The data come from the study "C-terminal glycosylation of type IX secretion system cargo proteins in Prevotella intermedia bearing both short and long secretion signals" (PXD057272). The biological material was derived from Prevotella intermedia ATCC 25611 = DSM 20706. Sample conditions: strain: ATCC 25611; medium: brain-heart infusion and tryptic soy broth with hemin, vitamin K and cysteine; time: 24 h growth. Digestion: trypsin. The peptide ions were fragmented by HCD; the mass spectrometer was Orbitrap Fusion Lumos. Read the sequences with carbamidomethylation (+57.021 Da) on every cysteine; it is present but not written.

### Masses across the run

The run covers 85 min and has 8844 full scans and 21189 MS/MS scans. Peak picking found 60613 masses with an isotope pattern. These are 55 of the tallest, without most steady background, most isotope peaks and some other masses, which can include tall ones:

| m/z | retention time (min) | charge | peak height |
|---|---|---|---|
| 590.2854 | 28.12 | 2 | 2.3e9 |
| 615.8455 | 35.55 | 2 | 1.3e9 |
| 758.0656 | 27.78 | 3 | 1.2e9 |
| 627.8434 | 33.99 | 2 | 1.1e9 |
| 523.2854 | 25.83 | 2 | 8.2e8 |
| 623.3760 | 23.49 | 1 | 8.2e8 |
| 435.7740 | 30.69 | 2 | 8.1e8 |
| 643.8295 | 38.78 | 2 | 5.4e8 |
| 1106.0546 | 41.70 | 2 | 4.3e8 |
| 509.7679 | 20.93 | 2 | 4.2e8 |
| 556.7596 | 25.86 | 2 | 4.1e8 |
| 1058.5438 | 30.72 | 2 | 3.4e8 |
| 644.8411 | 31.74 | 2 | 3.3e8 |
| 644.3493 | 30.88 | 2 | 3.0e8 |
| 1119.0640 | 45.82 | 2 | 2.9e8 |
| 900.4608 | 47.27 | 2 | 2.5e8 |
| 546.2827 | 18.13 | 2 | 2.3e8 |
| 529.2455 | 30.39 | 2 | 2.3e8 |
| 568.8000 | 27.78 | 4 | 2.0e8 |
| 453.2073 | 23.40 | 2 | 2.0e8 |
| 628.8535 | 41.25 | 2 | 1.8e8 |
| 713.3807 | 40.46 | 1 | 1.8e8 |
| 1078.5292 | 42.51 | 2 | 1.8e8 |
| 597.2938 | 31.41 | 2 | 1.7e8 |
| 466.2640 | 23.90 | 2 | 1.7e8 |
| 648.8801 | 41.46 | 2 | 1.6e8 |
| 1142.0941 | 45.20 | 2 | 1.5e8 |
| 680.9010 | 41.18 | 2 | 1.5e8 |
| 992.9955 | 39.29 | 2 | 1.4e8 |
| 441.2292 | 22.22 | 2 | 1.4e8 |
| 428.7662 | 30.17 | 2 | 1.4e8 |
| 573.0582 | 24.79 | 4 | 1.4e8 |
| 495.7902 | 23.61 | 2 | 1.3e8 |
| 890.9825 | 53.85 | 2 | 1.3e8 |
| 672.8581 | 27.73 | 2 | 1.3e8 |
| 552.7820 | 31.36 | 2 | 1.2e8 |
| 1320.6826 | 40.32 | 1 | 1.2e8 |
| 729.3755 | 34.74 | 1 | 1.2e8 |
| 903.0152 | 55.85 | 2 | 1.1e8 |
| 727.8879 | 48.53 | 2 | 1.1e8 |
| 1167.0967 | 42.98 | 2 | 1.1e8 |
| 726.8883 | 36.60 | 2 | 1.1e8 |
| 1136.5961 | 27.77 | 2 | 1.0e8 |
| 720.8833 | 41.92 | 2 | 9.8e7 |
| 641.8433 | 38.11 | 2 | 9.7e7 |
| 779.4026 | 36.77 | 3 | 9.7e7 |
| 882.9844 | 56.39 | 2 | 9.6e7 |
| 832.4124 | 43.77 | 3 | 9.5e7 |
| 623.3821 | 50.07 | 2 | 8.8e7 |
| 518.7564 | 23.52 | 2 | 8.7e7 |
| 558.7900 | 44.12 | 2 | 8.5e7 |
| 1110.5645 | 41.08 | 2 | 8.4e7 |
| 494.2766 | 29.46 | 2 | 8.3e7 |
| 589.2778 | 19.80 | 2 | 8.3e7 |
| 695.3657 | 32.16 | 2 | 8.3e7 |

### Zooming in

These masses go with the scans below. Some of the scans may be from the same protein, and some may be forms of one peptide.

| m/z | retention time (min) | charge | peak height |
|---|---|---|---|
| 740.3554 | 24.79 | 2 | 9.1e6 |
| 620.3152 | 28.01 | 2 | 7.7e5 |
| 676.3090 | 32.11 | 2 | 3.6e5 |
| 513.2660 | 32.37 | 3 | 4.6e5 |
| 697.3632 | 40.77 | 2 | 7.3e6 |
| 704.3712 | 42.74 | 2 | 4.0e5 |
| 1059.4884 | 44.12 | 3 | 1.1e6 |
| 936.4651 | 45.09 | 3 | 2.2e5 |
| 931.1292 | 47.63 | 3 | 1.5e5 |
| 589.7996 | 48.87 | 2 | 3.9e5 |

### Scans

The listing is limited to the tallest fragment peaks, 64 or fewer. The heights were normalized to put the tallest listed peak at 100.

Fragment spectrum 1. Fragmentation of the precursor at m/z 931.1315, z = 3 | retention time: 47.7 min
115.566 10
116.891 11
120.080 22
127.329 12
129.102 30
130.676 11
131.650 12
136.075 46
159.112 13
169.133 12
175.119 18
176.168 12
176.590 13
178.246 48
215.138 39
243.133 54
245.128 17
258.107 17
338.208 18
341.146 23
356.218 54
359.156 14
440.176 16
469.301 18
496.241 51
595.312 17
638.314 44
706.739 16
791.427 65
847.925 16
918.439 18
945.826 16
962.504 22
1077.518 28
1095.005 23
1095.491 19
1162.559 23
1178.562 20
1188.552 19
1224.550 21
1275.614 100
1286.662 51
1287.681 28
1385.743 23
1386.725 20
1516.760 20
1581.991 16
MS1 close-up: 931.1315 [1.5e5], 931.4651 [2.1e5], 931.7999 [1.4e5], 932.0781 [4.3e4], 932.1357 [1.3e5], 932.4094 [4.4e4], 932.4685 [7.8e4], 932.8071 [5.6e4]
Interpreted peaks: 129.102 y1-18, 136.075 immonium Y, 215.138 a2, 243.133 b2, 338.208 b3-18, 356.218 b3, 359.156 int(SGVD), 469.301 b4, 496.241 y4, 595.312 y5, 638.314 y12^2, 791.427 y7, 962.504 y9, 1077.518 y10, 1178.562 y11, 1275.614 y12, 1286.662 b12, 1385.743 b13, 1516.760 b14
Rank 1: ELLLMSGVDKAEVMPTDGNPVVYGEK (fairly high, 90%)

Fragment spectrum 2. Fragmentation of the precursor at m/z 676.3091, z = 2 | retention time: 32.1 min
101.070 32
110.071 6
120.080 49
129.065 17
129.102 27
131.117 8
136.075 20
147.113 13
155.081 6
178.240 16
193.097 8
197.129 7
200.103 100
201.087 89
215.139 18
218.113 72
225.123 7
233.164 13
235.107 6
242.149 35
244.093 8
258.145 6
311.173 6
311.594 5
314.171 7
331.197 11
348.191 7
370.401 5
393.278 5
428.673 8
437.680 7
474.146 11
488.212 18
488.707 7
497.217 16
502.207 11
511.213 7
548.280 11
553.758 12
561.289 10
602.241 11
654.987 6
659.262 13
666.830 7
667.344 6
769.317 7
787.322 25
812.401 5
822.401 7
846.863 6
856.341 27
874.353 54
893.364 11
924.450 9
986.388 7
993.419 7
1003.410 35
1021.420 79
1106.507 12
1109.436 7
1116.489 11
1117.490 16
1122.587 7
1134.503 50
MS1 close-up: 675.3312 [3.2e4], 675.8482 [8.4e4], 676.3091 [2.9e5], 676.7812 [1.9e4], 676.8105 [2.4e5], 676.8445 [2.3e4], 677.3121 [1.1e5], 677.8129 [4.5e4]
Interpreted peaks: 101.070 a2, 120.080 immonium F, 129.065 b2, 200.103 y2-18, 201.087 y2-17, 218.113 y2, 235.107 int(SF), 242.149 int(IQ), 244.093 b3, 314.171 y3-17, 331.197 y3, 348.191 int(SFI), 428.673 b9-18^2, 437.680 b9^2, 474.146 b5, 502.207 b10-18^2, 511.213 b10^2, 602.241 b6, 659.262 b7, 787.322 b8, 856.341 b9-18, 874.353 b9, 993.419 a10, 1003.410 b10-18, 1021.420 b10, 1106.507 a11, 1116.489 b11-18, 1134.503 b11
Rank 1: GADDDKGQSFIQA (high, 99%)

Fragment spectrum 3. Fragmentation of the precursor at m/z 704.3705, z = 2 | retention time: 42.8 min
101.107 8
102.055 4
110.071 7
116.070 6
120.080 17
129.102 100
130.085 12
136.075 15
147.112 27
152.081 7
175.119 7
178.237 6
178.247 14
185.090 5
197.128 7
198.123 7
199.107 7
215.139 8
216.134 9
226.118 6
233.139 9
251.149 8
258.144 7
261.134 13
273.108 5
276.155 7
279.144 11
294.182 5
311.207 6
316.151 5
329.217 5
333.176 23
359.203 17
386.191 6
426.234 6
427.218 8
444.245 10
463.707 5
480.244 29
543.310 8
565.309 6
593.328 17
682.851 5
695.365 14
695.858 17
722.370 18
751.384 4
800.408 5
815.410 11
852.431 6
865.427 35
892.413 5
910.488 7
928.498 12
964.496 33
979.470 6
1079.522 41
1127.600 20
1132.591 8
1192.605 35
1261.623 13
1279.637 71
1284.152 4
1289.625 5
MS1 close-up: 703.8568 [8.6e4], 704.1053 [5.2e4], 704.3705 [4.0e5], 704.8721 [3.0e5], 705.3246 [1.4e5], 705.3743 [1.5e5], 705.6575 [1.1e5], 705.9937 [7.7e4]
Interpreted peaks: 101.107 a1, 102.055 immonium E, 120.080 immonium F, 129.102 y1-18, 130.085 y1-17, 147.112 y1, 198.123 b2-18, 199.107 b2-17, 216.134 b2, 258.144 y2-18, 273.108 int(E(me)E), 276.155 y2, 311.207 b3-18, 316.151 y3-17, 329.217 b3, 333.176 y3, 386.191 int(E(me)EL), 426.234 b4-18, 427.218 b4-17, 444.245 b4, 480.244 y4, 543.310 b5, 593.328 y5, 695.365 precursor-18^2, 695.858 precursor-17^2, 722.370 y6, 815.410 b7, 865.427 y7, 910.488 b8-18, 928.498 b8, 964.496 y8, 1079.522 y9, 1132.591 b10, 1192.605 y10, 1261.623 b11, 1279.637 y11
Rank 1: KSLDVE(me)ELFGEK (fairly high, 85%)

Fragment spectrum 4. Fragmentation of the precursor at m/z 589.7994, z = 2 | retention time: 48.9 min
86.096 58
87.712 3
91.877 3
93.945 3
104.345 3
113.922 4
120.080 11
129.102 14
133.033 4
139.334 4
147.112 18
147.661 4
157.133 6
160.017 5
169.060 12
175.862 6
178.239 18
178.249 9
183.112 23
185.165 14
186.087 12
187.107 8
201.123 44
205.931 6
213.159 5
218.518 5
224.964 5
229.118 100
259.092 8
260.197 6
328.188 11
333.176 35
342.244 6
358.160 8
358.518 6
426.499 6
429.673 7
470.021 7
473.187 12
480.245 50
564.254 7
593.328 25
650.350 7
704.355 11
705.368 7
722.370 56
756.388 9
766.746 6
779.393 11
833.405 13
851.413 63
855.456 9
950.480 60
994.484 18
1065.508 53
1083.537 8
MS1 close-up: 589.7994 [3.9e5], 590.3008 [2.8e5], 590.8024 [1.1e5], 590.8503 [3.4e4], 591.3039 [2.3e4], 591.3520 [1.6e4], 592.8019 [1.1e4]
Compared with scan 3, this peptide measures about 229.14 Da lighter. Shared peaks include that scan's y1, y3, y4, y5 and y6.
Interpreted peaks: 86.096 immonium L/I, 120.080 immonium F, 129.102 y1-18, 147.112 y1, 201.123 a2, 229.118 b2, 259.092 int(EE), 328.188 b3, 333.176 y3, 358.160 int(VEE), 473.187 int(DVEE), 480.245 y4, 593.328 y5, 704.355 y6-18, 722.370 y6, 833.405 y7-18, 851.413 y7, 950.480 y8, 1065.508 y9
Rank 1: LDVEELFGEK (high, 99%)

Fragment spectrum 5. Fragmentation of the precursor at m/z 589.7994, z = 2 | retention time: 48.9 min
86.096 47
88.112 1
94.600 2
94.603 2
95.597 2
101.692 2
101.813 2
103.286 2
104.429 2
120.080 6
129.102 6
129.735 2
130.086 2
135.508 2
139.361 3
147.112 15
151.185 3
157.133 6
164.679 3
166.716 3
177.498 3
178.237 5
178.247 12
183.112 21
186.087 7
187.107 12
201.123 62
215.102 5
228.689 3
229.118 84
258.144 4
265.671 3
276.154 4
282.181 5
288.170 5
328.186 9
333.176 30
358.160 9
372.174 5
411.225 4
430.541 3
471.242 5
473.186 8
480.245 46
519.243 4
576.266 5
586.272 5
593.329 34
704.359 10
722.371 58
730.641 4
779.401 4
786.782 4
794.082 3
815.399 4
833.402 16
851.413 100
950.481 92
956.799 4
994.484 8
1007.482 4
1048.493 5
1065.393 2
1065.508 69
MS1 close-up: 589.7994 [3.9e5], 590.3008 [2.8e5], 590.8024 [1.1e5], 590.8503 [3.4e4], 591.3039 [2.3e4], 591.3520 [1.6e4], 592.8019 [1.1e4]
The same precursor as scan 4 and at about the same time. Recurring here: that scan's y1, y3, y4, y5, y6, y7, y8 and y9.
Interpreted peaks: 86.096 immonium L/I, 120.080 immonium F, 129.102 y1-18, 130.086 y1-17, 147.112 y1, 187.107 int(DV-28), 201.123 a2, 215.102 int(DV), 229.118 b2, 258.144 y2-18, 276.154 y2, 328.186 b3, 333.176 y3, 358.160 int(VEE), 372.174 int(EEL), 471.242 int(VEEL), 473.186 int(DVEE), 480.245 y4, 519.243 int(EELF), 586.272 b5, 593.329 y5, 704.359 y6-18, 722.371 y6, 833.402 y7-18, 851.413 y7, 950.481 y8, 1065.508 y9
Rank 1: LDVEELFGEK (high, 99%)

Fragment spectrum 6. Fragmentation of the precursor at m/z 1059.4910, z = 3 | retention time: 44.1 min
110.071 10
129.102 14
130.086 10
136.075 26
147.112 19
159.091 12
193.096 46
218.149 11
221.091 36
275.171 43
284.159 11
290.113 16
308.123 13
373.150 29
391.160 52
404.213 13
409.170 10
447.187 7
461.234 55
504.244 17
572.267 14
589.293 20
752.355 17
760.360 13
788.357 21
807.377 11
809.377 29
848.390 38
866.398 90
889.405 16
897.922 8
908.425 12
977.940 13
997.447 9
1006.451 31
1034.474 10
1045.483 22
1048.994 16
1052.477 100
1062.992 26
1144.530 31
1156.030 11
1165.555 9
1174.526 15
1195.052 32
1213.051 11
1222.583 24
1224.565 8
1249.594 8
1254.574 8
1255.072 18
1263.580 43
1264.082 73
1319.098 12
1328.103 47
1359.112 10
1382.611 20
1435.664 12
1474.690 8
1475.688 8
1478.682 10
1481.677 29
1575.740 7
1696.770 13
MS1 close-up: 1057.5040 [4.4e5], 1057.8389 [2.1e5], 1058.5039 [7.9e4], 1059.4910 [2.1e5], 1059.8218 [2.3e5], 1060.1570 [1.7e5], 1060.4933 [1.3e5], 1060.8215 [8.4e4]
Interpreted peaks: 110.071 immonium H, 129.102 y1-18, 130.086 y1-17, 136.075 immonium Y, 147.112 y1, 159.091 immonium W, 193.096 a2, 218.149 y2, 221.091 b2, 275.171 y3, 290.113 b3-18, 308.123 b3, 391.160 b4-18, 404.213 y4, 409.170 b4, 447.187 int(PSFD), 461.234 y5, 504.244 b5-18, 572.267 y6-17, 589.293 y6, 752.355 y7, 760.360 a7, 788.357 b7, 809.377 y8, 848.390 b15^2, 866.398 y9, 889.405 b8, 897.922 b16^2, 977.940 b17^2, 997.447 b18-18^2, 1006.451 b18^2, 1034.474 y10-18, 1052.477 y10, 1062.992 b19^2, 1144.530 y21^2, 1156.030 b20^2, 1165.555 y11, 1195.052 y22^2, 1213.051 b22^2, 1222.583 y12, 1249.594 b11, 1254.574 y23-18^2, 1255.072 y23-17^2, 1263.580 y23^2, 1264.082 y23^2+i, 1319.098 y24-18^2, 1328.103 y24^2, 1382.611 y13, 1478.682 y27^2, 1481.677 y14
Rank 1: GYSTIEHTGFRPSFDVCGIWGGYQGEGAK (high, 99%)

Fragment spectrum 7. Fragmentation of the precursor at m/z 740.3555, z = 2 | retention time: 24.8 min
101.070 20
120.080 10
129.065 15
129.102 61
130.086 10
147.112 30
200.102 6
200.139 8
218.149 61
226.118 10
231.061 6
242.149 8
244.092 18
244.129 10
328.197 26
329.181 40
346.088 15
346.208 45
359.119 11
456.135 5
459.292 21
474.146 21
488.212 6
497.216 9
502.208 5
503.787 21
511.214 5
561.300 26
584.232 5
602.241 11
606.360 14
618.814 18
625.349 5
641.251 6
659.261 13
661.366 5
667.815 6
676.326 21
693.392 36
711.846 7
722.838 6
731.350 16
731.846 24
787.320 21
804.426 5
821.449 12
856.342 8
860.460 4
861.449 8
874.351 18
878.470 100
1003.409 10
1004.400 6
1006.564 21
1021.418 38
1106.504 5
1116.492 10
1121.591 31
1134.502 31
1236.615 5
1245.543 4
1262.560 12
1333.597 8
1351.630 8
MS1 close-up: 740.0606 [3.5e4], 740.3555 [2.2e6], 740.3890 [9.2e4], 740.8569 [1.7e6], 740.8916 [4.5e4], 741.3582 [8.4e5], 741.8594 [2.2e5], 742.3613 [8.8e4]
Against scan 2, the neutral mass is about 128.09 Da heavier. The peaks in common include scan 2's b5, b6, b7, b8, b9, b10, b10^2 and b11. Shifted by that mass: that scan's y2 to 346.208 (y3 here), y3 to 459.292 (y4 here).
Interpreted peaks: 101.070 a2, 120.080 immonium F, 129.065 b2, 129.102 y1-18, 130.086 y1-17, 147.112 y1, 200.102 int(QA), 200.139 y2-18, 218.149 y2, 231.061 int(DD), 242.149 int(IQ), 244.092 b3, 244.129 int(DK), 328.197 y3-18, 329.181 y3-17, 346.088 int(DDD), 346.208 y3, 359.119 b4, 456.135 b5-18, 459.292 y4, 474.146 b5, 502.208 b10-18^2, 503.787 y9^2, 511.214 b10^2, 561.300 y10^2, 584.232 b6-18, 602.241 b6, 606.360 y5, 618.814 y11^2, 641.251 b7-18, 659.261 b7, 667.815 y12-17^2, 676.326 y12^2, 693.392 y6, 711.846 y13^2, 731.350 precursor-18^2, 731.846 precursor-17^2, 787.320 b8, 804.426 y7-17, 821.449 y7, 856.342 b9-18, 860.460 y8-18, 861.449 y8-17, 874.351 b9, 878.470 y8, 1003.409 b10-18, 1004.400 b10-17, 1006.564 y9, 1021.418 b10, 1106.504 a11, 1116.492 b11-18, 1121.591 y10, 1134.502 b11, 1236.615 y11, 1245.543 b12-17, 1262.560 b12, 1333.597 b13
Rank 1: GADDDKGQSFIQAK (high, 99%)

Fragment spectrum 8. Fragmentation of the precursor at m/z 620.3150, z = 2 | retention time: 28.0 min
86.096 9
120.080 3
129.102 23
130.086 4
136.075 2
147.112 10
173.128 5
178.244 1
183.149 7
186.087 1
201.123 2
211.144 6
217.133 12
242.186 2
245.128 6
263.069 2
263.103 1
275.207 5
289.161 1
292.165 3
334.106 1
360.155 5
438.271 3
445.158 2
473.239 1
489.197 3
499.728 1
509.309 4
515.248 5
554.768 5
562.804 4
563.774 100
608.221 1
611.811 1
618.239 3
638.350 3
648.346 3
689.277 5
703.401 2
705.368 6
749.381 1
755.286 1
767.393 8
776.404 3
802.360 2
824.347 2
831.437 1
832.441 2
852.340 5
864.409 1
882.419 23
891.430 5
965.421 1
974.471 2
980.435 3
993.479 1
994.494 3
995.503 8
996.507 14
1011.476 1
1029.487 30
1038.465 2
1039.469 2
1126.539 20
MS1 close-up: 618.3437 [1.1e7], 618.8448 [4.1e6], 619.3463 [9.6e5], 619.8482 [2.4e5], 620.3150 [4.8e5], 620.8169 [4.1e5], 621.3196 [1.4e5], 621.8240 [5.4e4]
Interpreted peaks: 86.096 immonium L/I, 120.080 immonium F, 129.102 y1-18, 130.086 y1-17, 136.075 immonium Y, 147.112 y1, 183.149 a2, 211.144 b2, 217.133 int(PF-28), 245.128 int(PF), 263.103 int(FD), 275.207 y2, 292.165 int(YK), 360.155 int(PFD), 438.271 y3, 445.158 int(DEEA), 473.239 b4, 489.197 int(PFDE), 509.309 y4, 515.248 y8^2, 554.768 y9-18^2, 563.774 y9^2, 618.239 int(PFDEE), 638.350 y5, 689.277 int(PFDEEA), 749.381 y6-18, 767.393 y6, 802.360 b7, 864.409 y7-18, 882.419 y7, 965.421 b8, 1011.476 y8-18, 1029.487 y8, 1126.539 y9
Rank 1: IPFDEEAYKK (high, 99%)

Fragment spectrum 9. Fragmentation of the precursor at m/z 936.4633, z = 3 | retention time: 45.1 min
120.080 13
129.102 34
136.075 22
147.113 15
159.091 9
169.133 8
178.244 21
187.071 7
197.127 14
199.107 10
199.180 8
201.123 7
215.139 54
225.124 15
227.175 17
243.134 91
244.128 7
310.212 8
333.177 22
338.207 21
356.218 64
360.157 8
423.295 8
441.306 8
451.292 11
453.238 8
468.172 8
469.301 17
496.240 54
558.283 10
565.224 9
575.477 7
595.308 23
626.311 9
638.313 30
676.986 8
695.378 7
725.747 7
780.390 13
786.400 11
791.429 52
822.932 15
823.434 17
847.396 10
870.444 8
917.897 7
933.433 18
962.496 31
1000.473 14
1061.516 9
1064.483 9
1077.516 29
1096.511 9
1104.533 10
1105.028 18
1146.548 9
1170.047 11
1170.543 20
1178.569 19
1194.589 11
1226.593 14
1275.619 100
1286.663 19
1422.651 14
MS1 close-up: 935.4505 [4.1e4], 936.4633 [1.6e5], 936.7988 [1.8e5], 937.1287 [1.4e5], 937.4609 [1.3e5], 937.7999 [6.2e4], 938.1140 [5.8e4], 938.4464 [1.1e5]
Compared with scan 1, the neutral mass is about 16.00 Da heavier. The peaks in common include scan 1's y4, y5, y7, y9, y10, y11, y12 and y12^2.
Interpreted peaks: 129.102 y1-18, 136.075 immonium Y, 147.113 y1, 169.133 int(PV-28), 187.071 int(GE), 197.127 int(PV), 199.107 int(PT), 199.180 int(LL-28), 215.139 a2, 225.124 b2-18, 227.175 int(LL), 243.134 b2, 244.128 int(DK), 333.177 y3, 338.207 b3-18, 356.218 b3, 441.306 a4, 451.292 b4-18, 453.238 y8^2, 469.301 b4, 496.240 y4, 595.308 y5, 638.313 y12^2, 791.429 y7, 962.496 y9, 1000.473 b19-17^2, 1077.516 y10, 1104.533 y21^2, 1105.028 y21^2+i, 1170.047 y22^2, 1170.543 y22^2+i, 1178.569 y11, 1194.589 y23-64^2, 1226.593 y23^2, 1275.619 y12, 1286.663 b12, 1422.651 y13
Rank 1: ELLLMSGVDKAEVM(ox)PTDGNPVVYGEK (high, 99%)

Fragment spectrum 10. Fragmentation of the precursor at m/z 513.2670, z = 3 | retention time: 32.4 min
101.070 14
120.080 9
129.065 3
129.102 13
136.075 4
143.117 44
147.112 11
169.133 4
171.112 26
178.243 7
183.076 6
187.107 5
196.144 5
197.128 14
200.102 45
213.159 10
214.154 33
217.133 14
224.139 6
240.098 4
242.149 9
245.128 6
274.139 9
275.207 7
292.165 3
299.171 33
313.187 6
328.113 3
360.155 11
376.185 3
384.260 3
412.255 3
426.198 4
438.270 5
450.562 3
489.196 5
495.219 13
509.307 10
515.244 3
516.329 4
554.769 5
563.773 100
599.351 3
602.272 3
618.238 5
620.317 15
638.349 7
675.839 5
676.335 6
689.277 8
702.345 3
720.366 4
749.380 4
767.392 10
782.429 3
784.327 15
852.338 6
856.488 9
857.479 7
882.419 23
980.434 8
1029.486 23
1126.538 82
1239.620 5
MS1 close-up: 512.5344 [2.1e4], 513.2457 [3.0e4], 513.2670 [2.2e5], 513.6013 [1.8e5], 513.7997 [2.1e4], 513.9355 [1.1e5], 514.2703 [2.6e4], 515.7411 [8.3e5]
Compared with scan 8, the neutral mass is about 298.16 Da heavier. The peaks in common include scan 8's y2, y3, y5, y6, y7, y8^2, y9 and y9^2. Shifted by that mass: scan 8's b2 to 509.307 (b5 here).
Interpreted peaks: 101.070 immonium Q, 120.080 immonium F, 129.102 y1-18, 136.075 immonium Y, 143.117 a2, 147.112 y1, 171.112 b2, 200.102 int(AQ), 214.154 int(QI-28), 217.133 int(PF-28), 242.149 int(QI), 245.128 int(PF), 275.207 y2, 292.165 int(YK), 299.171 b3, 313.187 int(AQI), 360.155 int(PFD), 384.260 a4, 412.255 b4, 438.270 y3, 489.196 int(PFDE), 509.307 b5, 515.244 y8^2, 554.769 y9-18^2, 563.773 y9^2, 618.238 int(PFDEE), 620.317 y10^2, 638.349 y5, 689.277 int(PFDEEA), 749.380 y6-18, 767.392 y6, 882.419 y7, 1029.486 b9, 1126.538 y9, 1239.620 y10
Rank 1: VAQIPFDEEAYKK (high, 99%)

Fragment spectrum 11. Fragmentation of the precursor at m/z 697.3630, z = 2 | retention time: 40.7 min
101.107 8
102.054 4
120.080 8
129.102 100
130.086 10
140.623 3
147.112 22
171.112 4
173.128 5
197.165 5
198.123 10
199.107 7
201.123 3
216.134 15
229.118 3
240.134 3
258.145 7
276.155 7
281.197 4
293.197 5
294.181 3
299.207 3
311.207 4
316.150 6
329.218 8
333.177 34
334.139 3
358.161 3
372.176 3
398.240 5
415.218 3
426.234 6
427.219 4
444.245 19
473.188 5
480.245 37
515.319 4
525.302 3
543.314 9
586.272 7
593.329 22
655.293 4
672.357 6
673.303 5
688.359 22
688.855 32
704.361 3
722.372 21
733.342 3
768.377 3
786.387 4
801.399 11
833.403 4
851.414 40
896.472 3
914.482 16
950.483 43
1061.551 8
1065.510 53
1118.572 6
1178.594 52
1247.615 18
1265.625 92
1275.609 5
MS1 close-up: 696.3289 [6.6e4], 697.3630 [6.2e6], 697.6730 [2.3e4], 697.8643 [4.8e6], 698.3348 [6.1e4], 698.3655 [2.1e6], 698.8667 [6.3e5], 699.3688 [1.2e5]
Against scan 3, the neutral mass is about 14.01 Da lighter. The peaks in common include that scan's b4, b5, y1, y2, y3, y4, y5 and y6. Shifted by that mass: that scan's b7 to 801.399, b8 to 914.482, b10 to 1118.572, b11 to 1247.615, y7 to 851.414.
Interpreted peaks: 101.107 a1, 102.054 immonium E, 120.080 immonium F, 129.102 y1-18, 130.086 y1-17, 147.112 y1, 173.128 int(SL-28), 198.123 b2-18, 199.107 b2-17, 201.123 int(SL), 216.134 b2, 229.118 int(LD), 258.145 y2-18, 276.155 y2, 311.207 b3-18, 316.150 y3-17, 329.218 b3, 333.177 y3, 334.139 int(FGE), 358.161 int(VEE), 372.176 int(EEL), 415.218 int(SLDV), 426.234 b4-18, 427.219 b4-17, 444.245 b4, 473.188 int(DVEE), 480.245 y4, 515.319 a5, 525.302 b5-18, 543.314 b5, 593.329 y5, 672.357 b6, 688.359 precursor-18^2, 688.855 precursor-17^2, 704.361 y6-18, 722.372 y6, 801.399 b7, 833.403 y7-18, 851.414 y7, 896.472 b8-18, 914.482 b8, 950.483 y8, 1061.551 b9, 1065.510 y9, 1118.572 b10, 1178.594 y10, 1247.615 b11, 1265.625 y11
Rank 1: KSLDVEELFGEK (high, 99%)

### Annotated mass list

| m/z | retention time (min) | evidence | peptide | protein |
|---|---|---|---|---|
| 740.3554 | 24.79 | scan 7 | GADDDKGQSFIQAK | Peptidase M20 (A0A0T7APY7) |
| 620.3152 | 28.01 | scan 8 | IPFDEEAYKK | Peptidase M20 (A0A0T7APY7) |
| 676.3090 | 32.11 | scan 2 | GADDDKGQSFIQA | Peptidase M20 (A0A0T7APY7) |
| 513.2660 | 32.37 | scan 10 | VAQIPFDEEAYKK | Peptidase M20 (A0A0T7APY7) |
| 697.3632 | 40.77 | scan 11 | KSLDVEELFGEK | Peptidase M20 (A0A0T7APY7) |
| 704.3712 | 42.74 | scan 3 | KSLDVE(me)ELFGEK | Peptidase M20 (A0A0T7APY7) |
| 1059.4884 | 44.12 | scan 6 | GYSTIEHTGFRPSFDVCGIWGGYQGEGAK | Peptidase M20 (A0A0T7APY7) |
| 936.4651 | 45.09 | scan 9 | ELLLMSGVDKAEVM(ox)PTDGNPVVYGEK | Peptidase M20 (A0A0T7APY7) |
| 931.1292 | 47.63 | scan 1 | ELLLMSGVDKAEVMPTDGNPVVYGEK | Peptidase M20 (A0A0T7APY7) |
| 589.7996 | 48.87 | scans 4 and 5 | LDVEELFGEK | Peptidase M20 (A0A0T7APY7) |

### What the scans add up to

- Scans 1, 2, 3, 4, 5, 6, 7, 8, 9, 10 and 11: 8 peptides of Peptidase M20 (CTI16_11100, A0A0T7APY7). These scans cover residues 46-71, 115-128 and 260-312 of its 453 residues.